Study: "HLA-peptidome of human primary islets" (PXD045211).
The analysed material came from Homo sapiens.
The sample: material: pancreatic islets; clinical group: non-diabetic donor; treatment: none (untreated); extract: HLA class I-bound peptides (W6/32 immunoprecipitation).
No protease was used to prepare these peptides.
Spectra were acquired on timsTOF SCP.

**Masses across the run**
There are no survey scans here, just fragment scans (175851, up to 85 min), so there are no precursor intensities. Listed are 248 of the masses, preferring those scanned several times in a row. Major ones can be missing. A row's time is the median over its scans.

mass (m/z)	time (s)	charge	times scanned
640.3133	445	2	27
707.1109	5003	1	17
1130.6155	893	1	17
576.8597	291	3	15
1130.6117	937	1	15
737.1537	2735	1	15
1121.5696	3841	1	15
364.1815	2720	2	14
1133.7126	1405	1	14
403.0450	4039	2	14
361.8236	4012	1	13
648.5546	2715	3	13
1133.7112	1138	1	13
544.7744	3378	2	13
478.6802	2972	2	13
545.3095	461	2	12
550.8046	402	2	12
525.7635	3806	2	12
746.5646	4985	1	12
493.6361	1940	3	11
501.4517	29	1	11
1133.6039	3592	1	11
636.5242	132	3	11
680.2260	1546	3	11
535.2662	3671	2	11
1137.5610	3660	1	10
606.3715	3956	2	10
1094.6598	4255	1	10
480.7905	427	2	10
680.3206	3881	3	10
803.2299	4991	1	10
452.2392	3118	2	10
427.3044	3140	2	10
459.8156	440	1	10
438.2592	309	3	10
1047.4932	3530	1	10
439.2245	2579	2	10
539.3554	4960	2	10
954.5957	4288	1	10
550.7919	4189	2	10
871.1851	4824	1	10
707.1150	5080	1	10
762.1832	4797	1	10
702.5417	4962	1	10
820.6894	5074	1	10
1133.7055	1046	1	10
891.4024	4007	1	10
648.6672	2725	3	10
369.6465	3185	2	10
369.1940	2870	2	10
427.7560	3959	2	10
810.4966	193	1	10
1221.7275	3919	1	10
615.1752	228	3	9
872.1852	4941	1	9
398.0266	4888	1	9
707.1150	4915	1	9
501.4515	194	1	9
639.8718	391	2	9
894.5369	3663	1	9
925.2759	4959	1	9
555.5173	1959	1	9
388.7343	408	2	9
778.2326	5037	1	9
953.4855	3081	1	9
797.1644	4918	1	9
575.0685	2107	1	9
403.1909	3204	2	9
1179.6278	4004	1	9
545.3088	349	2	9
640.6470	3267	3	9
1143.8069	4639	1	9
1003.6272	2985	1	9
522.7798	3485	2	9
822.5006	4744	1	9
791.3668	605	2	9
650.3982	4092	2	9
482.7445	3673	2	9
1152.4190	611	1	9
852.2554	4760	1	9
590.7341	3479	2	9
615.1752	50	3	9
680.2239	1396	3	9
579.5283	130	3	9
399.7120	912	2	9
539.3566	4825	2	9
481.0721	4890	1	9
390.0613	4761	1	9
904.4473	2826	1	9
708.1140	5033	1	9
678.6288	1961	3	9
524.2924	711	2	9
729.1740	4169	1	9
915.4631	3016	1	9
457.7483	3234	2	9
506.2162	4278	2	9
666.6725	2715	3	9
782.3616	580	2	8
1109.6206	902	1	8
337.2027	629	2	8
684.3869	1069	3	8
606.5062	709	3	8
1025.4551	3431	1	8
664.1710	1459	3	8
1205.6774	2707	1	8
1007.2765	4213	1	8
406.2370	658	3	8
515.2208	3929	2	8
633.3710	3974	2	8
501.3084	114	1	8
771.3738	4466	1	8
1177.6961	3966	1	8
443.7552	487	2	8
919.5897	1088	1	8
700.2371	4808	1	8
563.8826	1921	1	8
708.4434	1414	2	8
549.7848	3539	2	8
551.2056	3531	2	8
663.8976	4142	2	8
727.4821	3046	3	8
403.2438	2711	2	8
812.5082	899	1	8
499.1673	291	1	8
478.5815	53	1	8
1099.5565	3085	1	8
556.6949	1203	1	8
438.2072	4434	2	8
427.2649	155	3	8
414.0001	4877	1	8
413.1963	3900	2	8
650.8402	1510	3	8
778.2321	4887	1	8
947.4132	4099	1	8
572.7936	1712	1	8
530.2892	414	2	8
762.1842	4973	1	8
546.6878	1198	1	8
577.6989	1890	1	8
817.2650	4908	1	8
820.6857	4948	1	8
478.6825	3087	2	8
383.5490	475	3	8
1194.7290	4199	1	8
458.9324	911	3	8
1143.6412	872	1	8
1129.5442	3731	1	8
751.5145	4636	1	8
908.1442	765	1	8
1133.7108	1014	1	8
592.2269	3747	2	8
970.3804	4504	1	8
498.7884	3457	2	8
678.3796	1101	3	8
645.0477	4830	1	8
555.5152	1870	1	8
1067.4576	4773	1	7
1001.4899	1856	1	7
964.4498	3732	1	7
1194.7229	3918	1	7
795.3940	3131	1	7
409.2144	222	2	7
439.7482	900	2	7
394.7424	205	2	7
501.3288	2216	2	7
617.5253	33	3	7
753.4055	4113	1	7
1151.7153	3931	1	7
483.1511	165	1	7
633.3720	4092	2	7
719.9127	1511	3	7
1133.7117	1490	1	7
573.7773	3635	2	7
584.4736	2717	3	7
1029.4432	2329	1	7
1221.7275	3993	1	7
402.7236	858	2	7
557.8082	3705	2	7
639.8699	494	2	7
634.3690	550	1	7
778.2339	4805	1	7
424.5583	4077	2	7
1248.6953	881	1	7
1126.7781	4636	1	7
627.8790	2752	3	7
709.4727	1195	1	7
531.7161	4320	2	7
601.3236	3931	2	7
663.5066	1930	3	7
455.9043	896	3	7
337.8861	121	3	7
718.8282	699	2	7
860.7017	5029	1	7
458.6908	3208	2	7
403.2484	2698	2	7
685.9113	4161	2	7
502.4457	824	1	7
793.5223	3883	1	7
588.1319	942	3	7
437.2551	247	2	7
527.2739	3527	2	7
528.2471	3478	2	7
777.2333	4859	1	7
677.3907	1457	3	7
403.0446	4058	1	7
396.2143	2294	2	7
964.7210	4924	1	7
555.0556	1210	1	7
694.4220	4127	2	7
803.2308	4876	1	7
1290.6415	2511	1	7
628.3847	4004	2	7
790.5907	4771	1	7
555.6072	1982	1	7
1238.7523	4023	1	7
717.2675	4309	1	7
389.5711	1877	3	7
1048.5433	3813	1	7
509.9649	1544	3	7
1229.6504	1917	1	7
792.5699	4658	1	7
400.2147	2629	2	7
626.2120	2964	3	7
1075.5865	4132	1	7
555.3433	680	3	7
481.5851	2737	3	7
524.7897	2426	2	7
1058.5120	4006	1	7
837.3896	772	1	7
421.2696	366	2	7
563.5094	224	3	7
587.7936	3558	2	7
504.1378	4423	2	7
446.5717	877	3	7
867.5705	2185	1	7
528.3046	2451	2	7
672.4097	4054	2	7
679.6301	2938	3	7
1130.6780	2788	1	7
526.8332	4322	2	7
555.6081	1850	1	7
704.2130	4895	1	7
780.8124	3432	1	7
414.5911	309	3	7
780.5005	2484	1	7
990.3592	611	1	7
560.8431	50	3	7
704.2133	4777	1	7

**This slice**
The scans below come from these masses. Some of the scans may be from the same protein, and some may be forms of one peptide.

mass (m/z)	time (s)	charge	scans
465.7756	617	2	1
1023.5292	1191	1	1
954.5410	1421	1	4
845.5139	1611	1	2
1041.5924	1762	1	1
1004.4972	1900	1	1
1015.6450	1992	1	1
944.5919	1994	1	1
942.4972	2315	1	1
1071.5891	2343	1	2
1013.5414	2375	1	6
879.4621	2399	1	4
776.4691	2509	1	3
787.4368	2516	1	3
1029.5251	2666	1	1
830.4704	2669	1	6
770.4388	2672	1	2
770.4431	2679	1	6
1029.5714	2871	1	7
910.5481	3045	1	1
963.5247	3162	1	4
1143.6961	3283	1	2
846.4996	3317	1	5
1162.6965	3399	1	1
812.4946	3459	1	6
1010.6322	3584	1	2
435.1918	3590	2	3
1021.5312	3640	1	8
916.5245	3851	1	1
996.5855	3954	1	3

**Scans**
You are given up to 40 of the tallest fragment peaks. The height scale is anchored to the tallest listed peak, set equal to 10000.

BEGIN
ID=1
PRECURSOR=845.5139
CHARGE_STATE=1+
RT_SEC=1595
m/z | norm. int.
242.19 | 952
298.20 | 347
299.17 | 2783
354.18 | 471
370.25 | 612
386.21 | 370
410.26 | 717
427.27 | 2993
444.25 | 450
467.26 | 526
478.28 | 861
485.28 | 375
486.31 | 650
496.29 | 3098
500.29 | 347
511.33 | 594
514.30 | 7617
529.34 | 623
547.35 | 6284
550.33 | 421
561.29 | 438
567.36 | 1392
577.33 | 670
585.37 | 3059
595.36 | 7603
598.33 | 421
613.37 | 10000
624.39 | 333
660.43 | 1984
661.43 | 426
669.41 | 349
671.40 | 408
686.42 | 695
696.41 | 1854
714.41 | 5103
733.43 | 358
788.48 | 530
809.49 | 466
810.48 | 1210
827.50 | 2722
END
Assignments: internal LK at 242.19, b3 at 299.17, internal QLK at 370.25, b4 at 427.27, a5 at 486.31, b5-H2O at 496.29, b5 at 514.30, y5-H2O at 529.34, y5 at 547.35, a6 at 585.37, b6-H2O at 595.36, b6 at 613.37, y6 at 660.43, y6 isotope at 661.43, a7 at 686.42, b7-H2O at 696.41, b7 at 714.41, y7 at 788.48, precursor-H2O at 827.50
Top candidate: GQLKSVTI
Confidence in the match: secure

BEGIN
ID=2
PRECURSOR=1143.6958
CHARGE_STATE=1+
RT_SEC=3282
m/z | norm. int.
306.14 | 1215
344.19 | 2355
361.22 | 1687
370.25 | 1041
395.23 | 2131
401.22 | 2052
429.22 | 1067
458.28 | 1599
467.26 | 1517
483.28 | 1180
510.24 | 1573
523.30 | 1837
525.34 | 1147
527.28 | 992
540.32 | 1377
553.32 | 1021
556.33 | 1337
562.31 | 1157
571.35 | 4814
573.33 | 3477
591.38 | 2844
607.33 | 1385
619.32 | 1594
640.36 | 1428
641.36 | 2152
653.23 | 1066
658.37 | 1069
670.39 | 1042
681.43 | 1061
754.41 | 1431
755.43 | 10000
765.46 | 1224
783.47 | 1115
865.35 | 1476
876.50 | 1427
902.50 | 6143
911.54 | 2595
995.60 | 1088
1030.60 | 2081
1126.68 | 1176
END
Assignments: y3 at 361.22, internal PSPL at 395.23, internal FPSP at 429.22, internal PSPLQ at 523.30, y5-H2O at 553.32, b5-NH3 at 556.33, y5 at 571.35, b5 at 573.33, y6-H2O at 640.36, y6-NH3 at 641.36, y6 at 658.37, b6 at 670.39, y7 at 755.43, b7-H2O at 765.46, b7 at 783.47, y8 at 902.50, b8 at 911.54, precursor-NH3 at 1126.68
Top candidate: KLFPSPLQTL
Confidence in the match: secure

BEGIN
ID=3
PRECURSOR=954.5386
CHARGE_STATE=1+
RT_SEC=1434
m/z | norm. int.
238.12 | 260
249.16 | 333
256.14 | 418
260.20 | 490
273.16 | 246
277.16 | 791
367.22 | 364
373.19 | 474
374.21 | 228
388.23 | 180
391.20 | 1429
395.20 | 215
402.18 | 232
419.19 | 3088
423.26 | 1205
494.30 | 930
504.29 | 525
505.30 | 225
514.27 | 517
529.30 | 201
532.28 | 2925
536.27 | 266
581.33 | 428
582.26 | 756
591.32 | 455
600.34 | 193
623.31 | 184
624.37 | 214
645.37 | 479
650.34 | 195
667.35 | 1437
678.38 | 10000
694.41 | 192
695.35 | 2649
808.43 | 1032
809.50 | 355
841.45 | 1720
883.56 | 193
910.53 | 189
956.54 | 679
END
Assignments: internal PSA-H2O at 238.12, a2 at 249.16, internal PSA at 256.14, y2 at 260.20, b2 at 277.16, b3 at 374.21, internal YPSA at 419.19, y3 at 423.26, y4 at 494.30, a5 at 504.29, a5 isotope at 505.30, b5-H2O at 514.27, b5 at 532.28, y5 at 581.33, a6 at 667.35, y6 at 678.38, b6 at 695.35, b7 at 808.43, y7 at 841.45
Top candidate: IYPSAYIK
Confidence in the match: secure

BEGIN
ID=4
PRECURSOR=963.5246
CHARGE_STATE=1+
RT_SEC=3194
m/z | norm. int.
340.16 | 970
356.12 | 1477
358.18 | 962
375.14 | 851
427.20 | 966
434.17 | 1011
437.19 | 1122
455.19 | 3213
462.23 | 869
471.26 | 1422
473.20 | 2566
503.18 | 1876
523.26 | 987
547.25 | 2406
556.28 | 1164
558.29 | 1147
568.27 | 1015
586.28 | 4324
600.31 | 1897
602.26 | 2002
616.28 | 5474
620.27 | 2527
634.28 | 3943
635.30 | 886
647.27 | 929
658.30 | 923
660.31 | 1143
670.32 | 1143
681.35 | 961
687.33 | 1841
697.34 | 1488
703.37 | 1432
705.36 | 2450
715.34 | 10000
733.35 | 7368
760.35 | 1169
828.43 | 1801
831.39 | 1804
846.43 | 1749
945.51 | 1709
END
Assignments: b6 at 547.25, b7-H2O at 616.28, b7 at 634.28, y8 at 703.37, a8 at 705.36, b8-H2O at 715.34, b8 at 733.35, b9-H2O at 828.43, b9 at 846.43, precursor-H2O at 945.51
Top candidate: FIDGGGSVLV
Confidence in the match: secure

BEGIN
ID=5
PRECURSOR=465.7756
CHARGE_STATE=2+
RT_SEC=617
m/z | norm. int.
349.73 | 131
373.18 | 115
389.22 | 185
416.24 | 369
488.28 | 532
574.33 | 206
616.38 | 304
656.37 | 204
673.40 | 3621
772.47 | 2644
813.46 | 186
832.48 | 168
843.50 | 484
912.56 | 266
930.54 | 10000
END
Assignments: b7++ at 349.73, y3 at 389.22, y4 at 488.28, y5 at 616.38, y6-NH3 at 656.37, y6 at 673.40, y7 at 772.47, b8 at 813.46, y8 at 843.50, precursor at 930.54
Top candidate: SAVGKVRDV
Confidence in the match: secure

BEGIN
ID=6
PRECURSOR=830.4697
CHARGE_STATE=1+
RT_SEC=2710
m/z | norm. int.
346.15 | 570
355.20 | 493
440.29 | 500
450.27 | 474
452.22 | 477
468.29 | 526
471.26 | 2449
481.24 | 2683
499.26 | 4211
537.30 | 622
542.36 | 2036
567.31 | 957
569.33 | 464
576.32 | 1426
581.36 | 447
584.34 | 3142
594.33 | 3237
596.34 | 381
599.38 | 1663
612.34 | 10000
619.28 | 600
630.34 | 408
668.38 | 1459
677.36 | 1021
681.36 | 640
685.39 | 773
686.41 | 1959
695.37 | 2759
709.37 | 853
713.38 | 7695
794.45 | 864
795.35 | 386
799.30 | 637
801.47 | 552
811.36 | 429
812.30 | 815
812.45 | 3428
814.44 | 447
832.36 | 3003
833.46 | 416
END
Assignments: internal SGPI at 355.20, a6 at 471.26, b6-H2O at 481.24, b6 at 499.26, y5 at 542.36, y6-H2O at 581.36, a7 at 584.34, b7-H2O at 594.33, y6 at 599.38, b7 at 612.34, a8 at 685.39, y7 at 686.41, b8-H2O at 695.37, b8 at 713.38, precursor-H2O at 812.45
Top candidate: GSSGPILTV
Confidence in the match: secure

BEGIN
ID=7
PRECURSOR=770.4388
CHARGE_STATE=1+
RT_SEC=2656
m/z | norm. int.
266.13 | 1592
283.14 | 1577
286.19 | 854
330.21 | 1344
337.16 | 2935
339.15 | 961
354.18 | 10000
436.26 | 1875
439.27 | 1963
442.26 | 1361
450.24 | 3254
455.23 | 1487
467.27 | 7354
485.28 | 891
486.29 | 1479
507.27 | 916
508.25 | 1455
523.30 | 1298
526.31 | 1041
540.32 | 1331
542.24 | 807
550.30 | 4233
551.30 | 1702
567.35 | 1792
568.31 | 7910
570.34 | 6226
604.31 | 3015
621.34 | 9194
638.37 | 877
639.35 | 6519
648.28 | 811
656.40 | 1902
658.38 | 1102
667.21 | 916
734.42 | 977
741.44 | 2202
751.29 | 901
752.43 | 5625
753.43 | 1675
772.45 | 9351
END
Assignments: b3 at 283.14, b4-NH3 at 337.16, b4 at 354.18, a5 at 439.27, b5-NH3 at 450.24, b5 at 467.27, a6 at 540.32, b6-H2O at 550.30, b6-H2O isotope at 551.30, b6 at 568.31, b7-H2O at 621.34, b7 at 639.35, y7 at 656.40, precursor-H2O at 752.43, precursor-NH3 at 753.43
Top candidate: NPAALTAL
Confidence in the match: secure

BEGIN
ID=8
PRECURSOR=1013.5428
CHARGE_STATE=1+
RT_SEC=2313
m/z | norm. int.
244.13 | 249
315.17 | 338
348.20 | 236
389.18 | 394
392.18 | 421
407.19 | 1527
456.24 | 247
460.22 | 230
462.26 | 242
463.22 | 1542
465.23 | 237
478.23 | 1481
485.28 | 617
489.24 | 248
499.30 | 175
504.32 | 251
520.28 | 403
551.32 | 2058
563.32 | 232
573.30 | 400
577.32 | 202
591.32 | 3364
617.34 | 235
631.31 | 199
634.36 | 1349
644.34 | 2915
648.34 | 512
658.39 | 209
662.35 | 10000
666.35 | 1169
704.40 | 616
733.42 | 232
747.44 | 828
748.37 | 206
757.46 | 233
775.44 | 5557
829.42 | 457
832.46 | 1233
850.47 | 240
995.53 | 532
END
Assignments: internal DK at 244.13, internal DKA at 315.17, b3 at 348.20, internal LYD at 392.18, internal YDK at 407.19, b4 at 463.22, internal YDKA at 478.23, internal LYDK at 520.28, y5 at 551.32, a5 at 563.32, b5-H2O at 573.30, b5 at 591.32, a6 at 634.36, b6-H2O at 644.34, y6-H2O at 648.34, b6 at 662.35, y6 at 666.35, a7 at 747.44, b7 at 775.44, y7 at 829.42, b8 at 832.46, precursor-H2O at 995.53
Top candidate: ALYDKALGY
Confidence in the match: secure

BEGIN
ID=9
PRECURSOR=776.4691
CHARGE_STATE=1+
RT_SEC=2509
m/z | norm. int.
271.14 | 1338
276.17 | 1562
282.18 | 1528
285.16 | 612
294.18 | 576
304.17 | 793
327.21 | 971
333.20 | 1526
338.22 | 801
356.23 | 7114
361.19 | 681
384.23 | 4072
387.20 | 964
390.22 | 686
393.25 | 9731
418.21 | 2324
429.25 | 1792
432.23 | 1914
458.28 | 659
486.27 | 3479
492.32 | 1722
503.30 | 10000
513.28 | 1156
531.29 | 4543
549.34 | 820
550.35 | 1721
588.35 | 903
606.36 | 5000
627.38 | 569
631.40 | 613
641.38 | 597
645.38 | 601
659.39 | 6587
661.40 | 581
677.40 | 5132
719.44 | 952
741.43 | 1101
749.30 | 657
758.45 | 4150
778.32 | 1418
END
Assignments: internal FK at 276.17, b4 at 285.16, internal LGGV at 327.21, a5 at 356.23, internal GGVF at 361.19, b5 at 384.23, y3 at 393.25, y4 at 492.32, a6 at 503.30, b6-H2O at 513.28, b6 at 531.29, y5 at 549.34, y6 at 606.36, a7 at 631.40, b7-H2O at 641.38, b7 at 659.39, y7 at 719.44, precursor-H2O at 758.45
Top candidate: GLGGVFKV
Confidence in the match: secure

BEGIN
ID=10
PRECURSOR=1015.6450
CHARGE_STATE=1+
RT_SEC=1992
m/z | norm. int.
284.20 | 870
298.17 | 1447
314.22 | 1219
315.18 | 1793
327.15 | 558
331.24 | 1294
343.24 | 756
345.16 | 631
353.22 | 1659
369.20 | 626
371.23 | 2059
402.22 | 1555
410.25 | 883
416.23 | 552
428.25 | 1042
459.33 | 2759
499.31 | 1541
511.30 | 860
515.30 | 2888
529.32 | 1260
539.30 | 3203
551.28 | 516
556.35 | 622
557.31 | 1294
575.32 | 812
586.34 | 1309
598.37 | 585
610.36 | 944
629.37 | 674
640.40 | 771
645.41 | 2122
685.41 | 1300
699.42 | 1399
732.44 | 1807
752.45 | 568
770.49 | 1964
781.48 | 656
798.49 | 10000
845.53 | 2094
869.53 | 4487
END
Assignments: b3 at 284.20, internal WK at 315.18, y3 at 331.24, a4 at 343.24, b4-H2O at 353.22, b4 at 371.23, internal SWK at 402.22, y4 at 459.33, internal WKLA at 499.31, internal LSWK at 515.30, a5 at 529.32, b5-H2O at 539.30, b5 at 557.31, y5 at 645.41, b6 at 685.41, y6 at 732.44, a7 at 770.49, b7-NH3 at 781.48, b7 at 798.49, y7 at 845.53, b8 at 869.53
Top candidate: AVLSWKLAK
Confidence in the match: secure

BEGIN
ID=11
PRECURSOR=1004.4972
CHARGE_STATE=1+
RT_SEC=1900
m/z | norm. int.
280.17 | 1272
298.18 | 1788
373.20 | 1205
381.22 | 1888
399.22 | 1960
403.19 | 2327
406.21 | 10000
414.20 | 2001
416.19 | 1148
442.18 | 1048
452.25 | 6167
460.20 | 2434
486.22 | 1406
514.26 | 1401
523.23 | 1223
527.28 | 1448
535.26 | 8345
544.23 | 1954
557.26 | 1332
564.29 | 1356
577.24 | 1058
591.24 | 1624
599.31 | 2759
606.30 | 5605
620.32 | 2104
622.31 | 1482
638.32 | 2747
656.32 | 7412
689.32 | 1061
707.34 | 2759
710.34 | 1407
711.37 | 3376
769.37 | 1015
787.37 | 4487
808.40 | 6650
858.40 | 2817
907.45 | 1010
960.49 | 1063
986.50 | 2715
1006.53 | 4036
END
Assignments: b3 at 298.18, b4 at 399.22, internal TTAE at 403.19, y4 at 406.21, b5-H2O at 452.25, y5 at 535.26, b6 at 599.31, y6 at 606.30, b7-H2O at 638.32, b7 at 656.32, y7-H2O at 689.32, y7 at 707.34, b8-H2O at 769.37, b8 at 787.37, y8 at 808.40, b9 at 858.40, y9 at 907.45, precursor-H2O at 986.50
Top candidate: PVTTAEGMAK
Confidence in the match: probable

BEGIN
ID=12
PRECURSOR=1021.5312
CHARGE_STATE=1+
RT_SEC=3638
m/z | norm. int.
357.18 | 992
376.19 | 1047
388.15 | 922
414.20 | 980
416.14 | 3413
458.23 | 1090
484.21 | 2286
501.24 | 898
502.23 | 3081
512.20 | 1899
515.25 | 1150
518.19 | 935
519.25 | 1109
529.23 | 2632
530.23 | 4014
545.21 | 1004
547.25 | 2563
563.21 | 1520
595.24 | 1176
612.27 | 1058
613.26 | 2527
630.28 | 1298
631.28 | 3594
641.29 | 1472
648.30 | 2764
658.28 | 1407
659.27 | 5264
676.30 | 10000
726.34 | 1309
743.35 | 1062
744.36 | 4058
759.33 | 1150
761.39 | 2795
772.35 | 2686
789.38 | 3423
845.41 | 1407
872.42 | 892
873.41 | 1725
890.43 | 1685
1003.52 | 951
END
Assignments: internal NEL at 357.18, b3 at 376.19, internal GNEL at 414.20, internal DGNE at 416.14, internal NELT at 458.23, b5-NH3 at 530.23, b5 at 547.25, a6 at 648.30, b6-H2O at 658.28, b6-NH3 at 659.27, b6 at 676.30, y7-H2O at 743.35, y7-NH3 at 744.36, y7 at 761.39, b7-NH3 at 772.35, b7 at 789.38, b8-H2O at 872.42, b8-NH3 at 873.41, b8 at 890.43, precursor-H2O at 1003.52
Top candidate: FLDGNELTL
Confidence in the match: secure

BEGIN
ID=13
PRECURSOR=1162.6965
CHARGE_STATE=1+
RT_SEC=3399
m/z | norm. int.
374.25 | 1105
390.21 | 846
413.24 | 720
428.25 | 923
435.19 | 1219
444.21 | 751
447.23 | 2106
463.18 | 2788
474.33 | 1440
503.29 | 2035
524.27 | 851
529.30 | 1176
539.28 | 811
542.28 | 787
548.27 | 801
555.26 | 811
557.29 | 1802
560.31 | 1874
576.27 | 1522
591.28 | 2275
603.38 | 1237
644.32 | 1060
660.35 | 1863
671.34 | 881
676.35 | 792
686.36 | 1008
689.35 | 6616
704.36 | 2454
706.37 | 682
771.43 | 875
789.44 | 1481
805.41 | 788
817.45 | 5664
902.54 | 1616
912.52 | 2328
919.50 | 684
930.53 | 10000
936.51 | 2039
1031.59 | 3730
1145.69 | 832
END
Assignments: b3 at 374.25, internal LFE at 390.21, internal GEKI at 428.25, internal EGEK at 444.21, internal LFEG at 447.23, internal FEGE at 463.18, y4 at 474.33, b4 at 503.29, b5 at 560.31, y5 at 603.38, b6-H2O at 671.34, b6 at 689.35, y7-H2O at 771.43, y7 at 789.44, b7 at 817.45, a8 at 902.54, b8-H2O at 912.52, y8-NH3 at 919.50, b8 at 930.53, y8 at 936.51, b9 at 1031.59
Top candidate: LLFEGEKITI
Confidence in the match: secure

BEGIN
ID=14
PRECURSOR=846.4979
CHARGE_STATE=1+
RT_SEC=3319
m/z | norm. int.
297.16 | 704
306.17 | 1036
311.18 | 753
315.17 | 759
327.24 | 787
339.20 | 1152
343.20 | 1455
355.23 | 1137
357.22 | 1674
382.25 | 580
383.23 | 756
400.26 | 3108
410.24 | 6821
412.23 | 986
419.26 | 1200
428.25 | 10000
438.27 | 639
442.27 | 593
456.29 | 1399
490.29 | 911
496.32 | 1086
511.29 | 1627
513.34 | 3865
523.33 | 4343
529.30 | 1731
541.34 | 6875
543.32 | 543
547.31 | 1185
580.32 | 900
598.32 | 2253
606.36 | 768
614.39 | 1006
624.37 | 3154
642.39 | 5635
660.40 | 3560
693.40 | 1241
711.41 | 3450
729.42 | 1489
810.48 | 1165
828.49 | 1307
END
Assignments: y3 at 306.17, b4-H2O at 339.20, internal GAIT at 343.20, internal LGAI at 355.23, b4 at 357.22, a5 at 400.26, b5-H2O at 410.24, y4 at 419.26, b5 at 428.25, y5 at 490.29, a6 at 513.34, b6-H2O at 523.33, y6-H2O at 529.30, b6 at 541.34, y6 at 547.31, a7 at 614.39, b7-H2O at 624.37, b7 at 642.39, y7 at 660.40, b8-H2O at 711.41, b8 at 729.42, precursor-H2O at 828.49
Top candidate: SVLGAITSV
Confidence in the match: secure

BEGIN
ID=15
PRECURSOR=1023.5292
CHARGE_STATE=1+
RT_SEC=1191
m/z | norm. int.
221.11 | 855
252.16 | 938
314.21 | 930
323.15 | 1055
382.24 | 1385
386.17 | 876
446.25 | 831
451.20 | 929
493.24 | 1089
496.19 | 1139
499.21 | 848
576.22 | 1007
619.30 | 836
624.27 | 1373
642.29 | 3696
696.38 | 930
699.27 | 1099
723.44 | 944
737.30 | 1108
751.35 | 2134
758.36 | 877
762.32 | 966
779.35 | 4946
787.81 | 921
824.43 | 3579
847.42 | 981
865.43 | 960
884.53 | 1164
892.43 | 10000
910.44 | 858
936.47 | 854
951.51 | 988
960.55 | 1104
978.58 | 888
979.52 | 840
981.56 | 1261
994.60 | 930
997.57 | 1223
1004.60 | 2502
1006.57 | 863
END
Assignments: internal GQH at 323.15, y3 at 382.24, internal QEQ at 386.17, internal QGQH at 451.20, b6-H2O at 624.27, b6 at 642.29, a7 at 751.35, b7-NH3 at 762.32, b7 at 779.35, y7 at 824.43, b8 at 892.43
Top candidate: AQEQGQHLI
Confidence in the match: secure

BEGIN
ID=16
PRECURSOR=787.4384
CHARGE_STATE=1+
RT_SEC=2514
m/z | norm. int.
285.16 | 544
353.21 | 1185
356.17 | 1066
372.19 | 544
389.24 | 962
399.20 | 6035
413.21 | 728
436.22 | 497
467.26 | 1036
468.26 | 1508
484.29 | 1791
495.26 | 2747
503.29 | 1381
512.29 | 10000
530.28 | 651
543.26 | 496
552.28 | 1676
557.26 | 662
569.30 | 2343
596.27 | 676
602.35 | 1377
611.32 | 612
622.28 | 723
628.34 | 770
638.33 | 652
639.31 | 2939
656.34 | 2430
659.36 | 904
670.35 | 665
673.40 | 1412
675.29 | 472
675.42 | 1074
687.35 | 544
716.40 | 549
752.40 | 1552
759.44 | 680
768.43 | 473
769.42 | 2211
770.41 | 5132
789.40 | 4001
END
Assignments: b3 at 285.16, internal NIGS at 372.19, y4 at 389.24, b4 at 399.20, a5 at 484.29, b5-NH3 at 495.26, y5 at 503.29, b5 at 512.29, b6-NH3 at 552.28, b6 at 569.30, y6 at 602.35, a7 at 628.34, b7-H2O at 638.33, b7-NH3 at 639.31, b7 at 656.34, y7 at 716.40, precursor-H2O at 769.42, precursor-NH3 at 770.41
Top candidate: ANVNIGSL
Confidence in the match: secure

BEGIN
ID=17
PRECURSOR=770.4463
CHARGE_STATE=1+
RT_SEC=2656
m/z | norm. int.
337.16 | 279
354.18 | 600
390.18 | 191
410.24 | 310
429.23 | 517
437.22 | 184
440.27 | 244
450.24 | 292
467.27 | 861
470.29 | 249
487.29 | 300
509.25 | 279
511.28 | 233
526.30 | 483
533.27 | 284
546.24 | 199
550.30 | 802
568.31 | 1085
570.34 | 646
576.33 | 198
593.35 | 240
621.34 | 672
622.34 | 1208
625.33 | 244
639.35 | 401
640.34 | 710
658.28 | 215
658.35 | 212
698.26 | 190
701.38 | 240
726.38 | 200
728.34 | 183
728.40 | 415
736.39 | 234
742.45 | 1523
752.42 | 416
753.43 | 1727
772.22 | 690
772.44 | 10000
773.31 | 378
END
Same precursor as scan 7 and at about the same time. Recurring here: that scan's b4, b5, b6 and b7.
Assignments: b4-NH3 at 337.16, b4 at 354.18, b5-NH3 at 450.24, b5 at 467.27, y5-H2O at 470.29, b6-H2O at 550.30, b6 at 568.31, b7-H2O at 621.34, b7-NH3 at 622.34, b7 at 639.35, precursor-H2O at 752.42, precursor-NH3 at 753.43
Top candidate: NPAALTAL
Confidence in the match: secure

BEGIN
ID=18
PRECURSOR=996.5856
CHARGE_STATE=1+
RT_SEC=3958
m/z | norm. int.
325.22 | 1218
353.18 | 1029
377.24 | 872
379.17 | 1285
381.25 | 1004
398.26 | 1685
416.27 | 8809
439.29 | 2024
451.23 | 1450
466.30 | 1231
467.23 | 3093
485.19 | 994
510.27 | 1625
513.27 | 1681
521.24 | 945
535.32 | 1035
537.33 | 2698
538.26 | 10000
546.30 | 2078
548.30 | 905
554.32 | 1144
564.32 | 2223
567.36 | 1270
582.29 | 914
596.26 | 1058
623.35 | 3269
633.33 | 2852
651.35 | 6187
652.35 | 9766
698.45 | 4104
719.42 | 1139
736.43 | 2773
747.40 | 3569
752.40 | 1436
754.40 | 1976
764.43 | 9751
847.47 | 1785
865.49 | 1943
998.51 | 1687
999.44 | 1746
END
Assignments: internal PNPAA at 451.23, internal PAALL at 466.30, b5 at 467.23, a6 at 510.27, b6-NH3 at 521.24, b6 at 538.26, internal PNPAAL at 564.32, internal PAALLT at 567.36, a7 at 623.35, b7-H2O at 633.33, b7 at 651.35, y7 at 698.45, a8 at 736.43, b8-NH3 at 747.40, b8 at 764.43, b9-H2O at 847.47
Top candidate: SPNPAALLTL
Confidence in the match: secure

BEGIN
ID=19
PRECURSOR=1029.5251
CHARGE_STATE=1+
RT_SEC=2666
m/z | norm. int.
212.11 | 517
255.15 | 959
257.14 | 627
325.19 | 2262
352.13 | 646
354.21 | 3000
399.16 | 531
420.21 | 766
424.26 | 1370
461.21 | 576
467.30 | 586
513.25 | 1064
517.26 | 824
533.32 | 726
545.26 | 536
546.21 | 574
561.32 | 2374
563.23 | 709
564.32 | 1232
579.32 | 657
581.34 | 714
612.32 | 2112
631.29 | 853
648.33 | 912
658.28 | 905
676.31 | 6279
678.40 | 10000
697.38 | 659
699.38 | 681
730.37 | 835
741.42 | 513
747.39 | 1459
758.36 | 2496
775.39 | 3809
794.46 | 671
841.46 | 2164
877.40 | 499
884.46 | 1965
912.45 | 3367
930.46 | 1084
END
Assignments: internal PN at 212.11, y2 at 255.15, internal PNL at 325.19, b3 at 352.13, y3 at 354.21, internal PNLV at 424.26, y4 at 467.30, b5-NH3 at 546.21, internal PNLVH at 561.32, b5 at 563.23, y5-NH3 at 564.32, y5 at 581.34, a6 at 648.33, b6 at 676.31, y6 at 678.40, a7 at 747.39, b7-NH3 at 758.36, b7 at 775.39, y7 at 841.46, a8 at 884.46, b8 at 912.45
Top candidate: GMYPNLVHV
Confidence in the match: secure

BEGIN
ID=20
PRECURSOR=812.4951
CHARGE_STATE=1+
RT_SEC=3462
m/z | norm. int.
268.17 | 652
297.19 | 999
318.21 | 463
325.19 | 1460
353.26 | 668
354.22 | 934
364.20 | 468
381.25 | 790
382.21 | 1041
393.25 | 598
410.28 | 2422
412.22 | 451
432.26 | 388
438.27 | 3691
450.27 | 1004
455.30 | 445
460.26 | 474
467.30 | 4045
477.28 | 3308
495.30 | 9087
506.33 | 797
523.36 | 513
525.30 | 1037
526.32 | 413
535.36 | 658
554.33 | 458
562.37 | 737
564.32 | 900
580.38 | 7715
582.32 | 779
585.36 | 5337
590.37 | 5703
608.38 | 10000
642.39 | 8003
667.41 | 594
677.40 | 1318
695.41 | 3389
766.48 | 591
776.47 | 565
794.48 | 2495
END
Assignments: internal LGP at 268.17, a4 at 297.19, y3 at 318.21, b4 at 325.19, a5 at 354.22, b5-H2O at 364.20, internal PGLI at 381.25, b5 at 382.21, a6 at 467.30, b6-H2O at 477.28, b6 at 495.30, a7 at 580.38, y6 at 585.36, b7-H2O at 590.37, b7 at 608.38, y7 at 642.39, a8 at 667.41, b8-H2O at 677.40, b8 at 695.41, precursor-H2O at 794.48
Top candidate: GLGPGLISV
Confidence in the match: probable
Competing matches: VPAGGLLSV, outside chance
Different peptides fit this precursor.

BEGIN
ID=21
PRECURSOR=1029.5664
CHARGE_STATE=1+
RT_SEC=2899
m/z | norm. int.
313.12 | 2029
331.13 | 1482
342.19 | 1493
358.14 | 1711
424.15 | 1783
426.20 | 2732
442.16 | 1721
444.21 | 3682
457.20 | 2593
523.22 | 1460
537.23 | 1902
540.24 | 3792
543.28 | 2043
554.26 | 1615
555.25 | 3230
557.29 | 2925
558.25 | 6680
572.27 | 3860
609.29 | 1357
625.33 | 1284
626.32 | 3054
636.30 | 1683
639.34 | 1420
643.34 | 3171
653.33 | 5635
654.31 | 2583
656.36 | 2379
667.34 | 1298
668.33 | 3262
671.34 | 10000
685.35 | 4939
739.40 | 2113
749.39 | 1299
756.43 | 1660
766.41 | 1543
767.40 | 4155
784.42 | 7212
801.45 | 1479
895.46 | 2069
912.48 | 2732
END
Assignments: b4-H2O at 426.20, b4 at 444.21, b5-H2O at 540.24, b5 at 558.25, a6 at 643.34, b6-H2O at 653.33, b6-NH3 at 654.31, y6-NH3 at 656.36, b6 at 671.34, a7 at 756.43, b7-H2O at 766.41, b7-NH3 at 767.40, b7 at 784.42, y7 at 801.45, b8-NH3 at 895.46, b8 at 912.48
Top candidate: DLQSNLLQV
Confidence in the match: favoured
Competing matches: VQNDTLLQV, outside chance
Different peptides fit this precursor.

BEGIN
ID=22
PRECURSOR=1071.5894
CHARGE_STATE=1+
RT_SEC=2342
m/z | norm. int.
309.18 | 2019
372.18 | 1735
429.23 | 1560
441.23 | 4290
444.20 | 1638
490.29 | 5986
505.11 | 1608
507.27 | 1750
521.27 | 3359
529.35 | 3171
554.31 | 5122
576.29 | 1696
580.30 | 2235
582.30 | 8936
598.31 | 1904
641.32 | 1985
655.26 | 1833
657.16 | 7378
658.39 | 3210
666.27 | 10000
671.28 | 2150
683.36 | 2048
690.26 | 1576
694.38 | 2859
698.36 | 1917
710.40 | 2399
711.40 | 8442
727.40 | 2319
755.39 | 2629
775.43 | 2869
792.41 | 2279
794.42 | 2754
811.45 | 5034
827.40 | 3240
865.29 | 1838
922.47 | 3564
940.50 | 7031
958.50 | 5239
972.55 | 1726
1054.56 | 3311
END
Assignments: internal NWK at 429.23, y4 at 490.29, a5 at 554.31, b5 at 582.30, internal PANWKT at 698.36, b6 at 710.40, b7-NH3 at 794.42, b7 at 811.45, b8-H2O at 922.47, b8 at 940.50, y8 at 958.50, precursor-NH3 at 1054.56
Top candidate: IPANWKTEL
Confidence in the match: secure

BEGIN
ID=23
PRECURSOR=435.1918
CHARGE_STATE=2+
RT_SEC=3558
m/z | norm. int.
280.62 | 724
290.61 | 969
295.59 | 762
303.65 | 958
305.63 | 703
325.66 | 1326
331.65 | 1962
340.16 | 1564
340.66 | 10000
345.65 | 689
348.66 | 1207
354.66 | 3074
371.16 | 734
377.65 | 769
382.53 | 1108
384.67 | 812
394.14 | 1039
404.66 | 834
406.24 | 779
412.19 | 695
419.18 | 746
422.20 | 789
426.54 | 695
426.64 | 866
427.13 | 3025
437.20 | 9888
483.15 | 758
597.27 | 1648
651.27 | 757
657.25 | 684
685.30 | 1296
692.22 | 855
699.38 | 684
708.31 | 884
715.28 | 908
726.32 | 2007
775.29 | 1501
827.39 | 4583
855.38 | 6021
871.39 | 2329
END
Assignments: none made
Top candidate: no confident match

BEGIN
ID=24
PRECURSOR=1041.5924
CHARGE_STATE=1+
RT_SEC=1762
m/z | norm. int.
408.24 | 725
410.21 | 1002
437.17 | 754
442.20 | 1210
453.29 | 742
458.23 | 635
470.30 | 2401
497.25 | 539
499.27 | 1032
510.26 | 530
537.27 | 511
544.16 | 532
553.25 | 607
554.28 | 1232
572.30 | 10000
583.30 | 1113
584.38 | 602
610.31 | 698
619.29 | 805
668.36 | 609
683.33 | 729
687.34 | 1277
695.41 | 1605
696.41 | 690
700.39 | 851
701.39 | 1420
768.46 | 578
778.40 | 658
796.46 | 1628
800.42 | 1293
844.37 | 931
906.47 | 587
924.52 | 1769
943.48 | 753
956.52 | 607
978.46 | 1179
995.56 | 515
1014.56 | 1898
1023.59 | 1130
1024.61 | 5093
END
Assignments: internal DPQT at 442.20, y4-NH3 at 458.23, b4 at 470.30, y5 at 572.30, y6 at 687.34, b6 at 695.41, b6 isotope at 696.41, a7 at 768.46, b7 at 796.46, y7 at 800.42, b8 at 924.52, precursor-H2O at 1023.59
Top candidate: KLIDPQTQV
Confidence in the match: secure

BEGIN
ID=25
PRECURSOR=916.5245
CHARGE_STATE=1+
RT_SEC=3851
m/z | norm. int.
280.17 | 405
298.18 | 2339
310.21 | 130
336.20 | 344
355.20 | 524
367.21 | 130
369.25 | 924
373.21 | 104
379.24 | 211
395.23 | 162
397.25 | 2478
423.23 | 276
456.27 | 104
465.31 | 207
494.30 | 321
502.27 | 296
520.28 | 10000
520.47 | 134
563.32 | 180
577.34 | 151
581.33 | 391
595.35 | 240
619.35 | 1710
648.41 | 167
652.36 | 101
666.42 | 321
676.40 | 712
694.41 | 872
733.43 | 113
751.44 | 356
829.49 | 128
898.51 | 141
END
Assignments: b3 at 298.18, internal PIV at 310.21, y3 at 336.20, internal PSLG at 355.20, a4 at 369.25, b4-H2O at 379.24, b4 at 397.25, y4 at 423.23, b5 at 494.30, y5-H2O at 502.27, y5 at 520.28, b6-H2O at 563.32, b6 at 581.33, y6 at 619.35, a7 at 666.42, b7-H2O at 676.40, b7 at 694.41, b8-H2O at 733.43, b8 at 751.44, y8 at 829.49, precursor-H2O at 898.51
Top candidate: SPIVPSLGF
Confidence in the match: secure

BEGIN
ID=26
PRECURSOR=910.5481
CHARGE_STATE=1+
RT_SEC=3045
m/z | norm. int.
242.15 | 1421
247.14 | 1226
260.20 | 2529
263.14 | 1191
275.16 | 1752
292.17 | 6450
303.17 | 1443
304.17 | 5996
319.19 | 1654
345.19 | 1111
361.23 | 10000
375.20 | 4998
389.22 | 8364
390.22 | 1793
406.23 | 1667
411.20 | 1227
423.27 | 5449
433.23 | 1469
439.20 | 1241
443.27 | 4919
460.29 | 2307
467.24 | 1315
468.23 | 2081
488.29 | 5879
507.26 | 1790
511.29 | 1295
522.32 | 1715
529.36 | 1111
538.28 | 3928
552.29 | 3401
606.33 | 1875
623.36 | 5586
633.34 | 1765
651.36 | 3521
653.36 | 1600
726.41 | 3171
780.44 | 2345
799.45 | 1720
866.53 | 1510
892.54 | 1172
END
Assignments: b3 at 242.15, y2 at 260.20, internal GFV at 304.17, a4 at 361.23, b4 at 389.22, b4 isotope at 390.22, y3 at 423.27, a5 at 460.29, internal GFVY at 467.24, b5 at 488.29, y4 at 522.32, a6 at 623.36, b6-H2O at 633.34, b6 at 651.36, y6 at 726.41, precursor-H2O at 892.54
Top candidate: ALGFVYKL
Confidence in the match: probable

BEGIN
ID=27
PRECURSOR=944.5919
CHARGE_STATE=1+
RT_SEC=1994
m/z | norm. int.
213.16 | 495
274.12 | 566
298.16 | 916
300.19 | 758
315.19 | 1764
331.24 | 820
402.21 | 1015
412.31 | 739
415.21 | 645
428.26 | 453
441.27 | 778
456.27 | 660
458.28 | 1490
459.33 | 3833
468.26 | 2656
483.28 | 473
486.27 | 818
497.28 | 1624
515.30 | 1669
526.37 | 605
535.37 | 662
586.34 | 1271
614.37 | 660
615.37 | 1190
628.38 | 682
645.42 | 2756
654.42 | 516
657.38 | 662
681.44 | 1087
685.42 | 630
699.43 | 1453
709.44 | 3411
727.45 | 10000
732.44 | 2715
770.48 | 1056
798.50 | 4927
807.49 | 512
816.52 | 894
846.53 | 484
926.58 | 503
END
Against scan 10, this peptide measures about 71.05 Da lighter. Recurring here: that scan's y3, y4, y5 and y6. Moved by the same mass: that scan's b5 to 486.27 (b4 here), b6 to 614.37 (b5 here), b7 to 727.45 (b6 here).
Assignments: b2 at 213.16, internal SW at 274.12, b3 at 300.19, internal WK at 315.19, y3 at 331.24, internal SWK at 402.21, a4 at 458.28, y4 at 459.33, b4-H2O at 468.26, b4 at 486.27, internal LSWK at 515.30, b5 at 614.37, y5-NH3 at 628.38, y5 at 645.42, b6-H2O at 709.44, b6 at 727.45, y6 at 732.44, b7 at 798.50, precursor-H2O at 926.58
Top candidate: VLSWKLAK
Confidence in the match: secure

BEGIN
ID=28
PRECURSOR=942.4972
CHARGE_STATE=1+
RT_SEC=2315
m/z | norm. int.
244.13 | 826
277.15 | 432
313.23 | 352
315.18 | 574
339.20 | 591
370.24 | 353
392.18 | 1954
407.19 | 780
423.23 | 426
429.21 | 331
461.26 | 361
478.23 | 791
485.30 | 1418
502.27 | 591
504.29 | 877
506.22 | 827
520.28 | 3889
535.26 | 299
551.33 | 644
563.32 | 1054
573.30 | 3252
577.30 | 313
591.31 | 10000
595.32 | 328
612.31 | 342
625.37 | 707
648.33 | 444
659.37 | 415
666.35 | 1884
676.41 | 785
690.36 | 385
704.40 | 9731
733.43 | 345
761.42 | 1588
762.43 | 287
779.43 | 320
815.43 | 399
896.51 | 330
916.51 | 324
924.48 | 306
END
Against scan 8, this peptide measures about 71.05 Da lighter. Shared peaks include that scan's y5 and y6. Shifted by that mass: that scan's b3 to 277.15 (b2 here), b4 to 392.18 (b3 here), b5 to 520.28 (b4 here), b6 to 591.31 (b5 here), b7 to 704.40 (b6 here).
Assignments: internal DK at 244.13, b2 at 277.15, internal KAL at 313.23, internal KALG at 370.24, b3 at 392.18, internal YDK at 407.19, y4 at 423.23, internal YDKA at 478.23, b4-H2O at 502.27, b4 at 520.28, y5 at 551.33, a5 at 563.32, b5-H2O at 573.30, b5 at 591.31, y6-H2O at 648.33, y6 at 666.35, a6 at 676.41, b6 at 704.40, a7 at 733.43, b7 at 761.42, b7 isotope at 762.43, precursor-H2O at 924.48
Top candidate: LYDKALGY
Confidence in the match: secure

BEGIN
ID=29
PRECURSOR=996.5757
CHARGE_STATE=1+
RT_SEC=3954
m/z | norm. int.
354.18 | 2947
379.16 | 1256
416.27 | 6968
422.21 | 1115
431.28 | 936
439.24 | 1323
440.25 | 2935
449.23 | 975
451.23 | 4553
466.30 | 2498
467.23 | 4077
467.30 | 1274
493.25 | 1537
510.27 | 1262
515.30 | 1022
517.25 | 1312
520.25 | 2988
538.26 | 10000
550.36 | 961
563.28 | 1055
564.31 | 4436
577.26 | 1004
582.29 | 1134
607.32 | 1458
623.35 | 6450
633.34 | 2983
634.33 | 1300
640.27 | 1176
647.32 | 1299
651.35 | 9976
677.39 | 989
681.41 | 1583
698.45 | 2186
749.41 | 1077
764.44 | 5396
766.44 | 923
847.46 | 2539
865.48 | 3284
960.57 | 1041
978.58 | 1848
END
Same precursor as scan 18 and at about the same time. Recurring here: scan 18's b5, b6, b7, b8 and y7.
Assignments: internal NPAA at 354.18, internal PNPAA at 451.23, internal PAALL at 466.30, b5 at 467.23, a6 at 510.27, b6-H2O at 520.25, b6 at 538.26, internal PNPAAL at 564.31, a7 at 623.35, b7-H2O at 633.34, b7-NH3 at 634.33, b7 at 651.35, y7 at 698.45, b8 at 764.44, b9-H2O at 847.46, b9 at 865.48, precursor-H2O at 978.58
Top candidate: SPNPAALLTL
Confidence in the match: secure

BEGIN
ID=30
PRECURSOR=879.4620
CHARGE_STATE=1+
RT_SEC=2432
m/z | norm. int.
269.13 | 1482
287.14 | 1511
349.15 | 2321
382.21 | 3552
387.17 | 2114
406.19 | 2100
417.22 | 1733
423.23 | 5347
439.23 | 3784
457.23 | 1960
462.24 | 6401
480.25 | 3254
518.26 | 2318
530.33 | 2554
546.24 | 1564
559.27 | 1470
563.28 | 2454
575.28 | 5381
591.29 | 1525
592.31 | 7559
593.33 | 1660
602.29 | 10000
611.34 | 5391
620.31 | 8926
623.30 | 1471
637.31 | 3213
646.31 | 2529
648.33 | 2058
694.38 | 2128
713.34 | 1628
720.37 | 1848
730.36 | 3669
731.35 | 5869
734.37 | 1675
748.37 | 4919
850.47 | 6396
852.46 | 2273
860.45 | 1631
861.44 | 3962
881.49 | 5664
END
Assignments: b3 at 287.14, internal GYQ at 349.15, b4-H2O at 382.21, y3 at 423.23, b5-H2O at 439.23, y4-H2O at 462.24, y4 at 480.25, a6 at 592.31, y5 at 593.33, b6-H2O at 602.29, b6 at 620.31, y6 at 694.38, a7 at 720.37, b7-H2O at 730.36, b7-NH3 at 731.35, b7 at 748.37, precursor-H2O at 861.44
Top candidate: GQTIGYQI
Confidence in the match: secure

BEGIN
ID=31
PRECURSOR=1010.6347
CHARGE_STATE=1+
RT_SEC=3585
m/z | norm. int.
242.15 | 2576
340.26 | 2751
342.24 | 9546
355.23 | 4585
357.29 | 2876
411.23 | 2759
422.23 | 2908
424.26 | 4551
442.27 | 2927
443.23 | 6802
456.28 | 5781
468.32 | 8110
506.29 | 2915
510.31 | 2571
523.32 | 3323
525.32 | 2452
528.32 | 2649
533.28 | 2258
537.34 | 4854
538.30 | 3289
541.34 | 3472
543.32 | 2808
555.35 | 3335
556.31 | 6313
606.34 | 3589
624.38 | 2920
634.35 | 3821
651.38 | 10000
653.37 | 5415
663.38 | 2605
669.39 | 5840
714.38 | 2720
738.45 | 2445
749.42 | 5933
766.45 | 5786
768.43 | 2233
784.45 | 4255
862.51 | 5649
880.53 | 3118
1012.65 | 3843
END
Assignments: internal LQ at 242.15, b3 at 340.26, y3 at 342.24, internal ILQ at 355.23, internal ILQS at 442.27, internal LQSN at 443.23, y4 at 456.28, b4 at 468.32, y5-H2O at 525.32, b5-H2O at 537.34, y5 at 543.32, b5 at 555.35, b6-H2O at 651.38, y6-H2O at 653.37, b6 at 669.39, a7 at 738.45, b7-NH3 at 749.42, b7 at 766.45, y7 at 784.45, b8-NH3 at 862.51, y8-NH3 at 880.53
Top candidate: IILQSNPLL
Confidence in the match: secure

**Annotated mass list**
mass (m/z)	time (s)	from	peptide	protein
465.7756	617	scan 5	SAVGKVRDV	RBM23
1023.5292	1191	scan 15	AQEQGQHLI	SFSWAP
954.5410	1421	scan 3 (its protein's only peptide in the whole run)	IYPSAYIK	SMAD4 (rests on one peptide)
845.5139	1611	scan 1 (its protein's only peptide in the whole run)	GQLKSVTI	DNAJB2 (rests on one peptide)
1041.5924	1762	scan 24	KLIDPQTQV	APPL1
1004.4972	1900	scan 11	PVTTAEGMAK	H1-10
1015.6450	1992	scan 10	AVLSWKLAK	SMIM15
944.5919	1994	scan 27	VLSWKLAK	SMIM15
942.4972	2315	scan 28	LYDKALGY	TTC22
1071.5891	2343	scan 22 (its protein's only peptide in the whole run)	IPANWKTEL	ARID4B (rests on one peptide)
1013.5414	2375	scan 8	ALYDKALGY	TTC22
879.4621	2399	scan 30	GQTIGYQI	YTHDC2
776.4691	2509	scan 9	GLGGVFKV	YTHDC2
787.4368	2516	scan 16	ANVNIGSL	RPLP1
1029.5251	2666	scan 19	GMYPNLVHV	YTHDC2
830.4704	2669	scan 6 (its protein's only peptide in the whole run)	GSSGPILTV	VNN2 (rests on one peptide)
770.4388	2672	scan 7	NPAALTAL	RBM23
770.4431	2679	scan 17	NPAALTAL	RBM23
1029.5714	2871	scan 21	DLQSNLLQV (uncertain)	-
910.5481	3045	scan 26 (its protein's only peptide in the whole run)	ALGFVYKL	IFIT5 (rests on one peptide)
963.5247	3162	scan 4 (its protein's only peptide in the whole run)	FIDGGGSVLV	DDOST (rests on one peptide)
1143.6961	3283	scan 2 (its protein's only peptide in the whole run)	KLFPSPLQTL	ADCY5 (rests on one peptide)
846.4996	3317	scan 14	SVLGAITSV	ETF1
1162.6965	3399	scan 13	LLFEGEKITI	POLR2J3 (or a close relative)
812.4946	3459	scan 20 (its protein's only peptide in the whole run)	GLGPGLISV	KIRREL2 (rests on one peptide)
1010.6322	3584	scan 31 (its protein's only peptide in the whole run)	IILQSNPLL	MYO1F (or a close relative) (rests on one peptide)
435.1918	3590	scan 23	unassigned	-
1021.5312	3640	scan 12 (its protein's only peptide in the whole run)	FLDGNELTL	CLIC1 (rests on one peptide)
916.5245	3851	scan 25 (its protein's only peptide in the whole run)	SPIVPSLGF	PNLIPRP2 (rests on one peptide)
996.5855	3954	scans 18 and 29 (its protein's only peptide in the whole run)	SPNPAALLTL	DOCK6 (rests on one peptide)

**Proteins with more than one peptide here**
- Scans 5, 7 and 17: 2 peptides of Probable RNA-binding protein 23 (RBM23, Q86U06). These scans cover residues 187-195 and 410-417 of its 439 residues.
- Scans 8 and 28: 2 peptides of Tetratricopeptide repeat protein 22 (TTC22, Q5TAA0). These scans cover residues 178-186 of its 569 residues.
- Scans 9, 19 and 30: 3 peptides of 3'-5' RNA helicase YTHDC2 (YTHDC2, Q9H6S0). These scans cover residues 269-276, 978-986 and 1364-1371 of its 1430 residues.
- Scans 10 and 27: 2 peptides of Small integral membrane protein 15 (SMIM15, Q7Z3B0). These scans cover residues 38-46 of its 74 residues.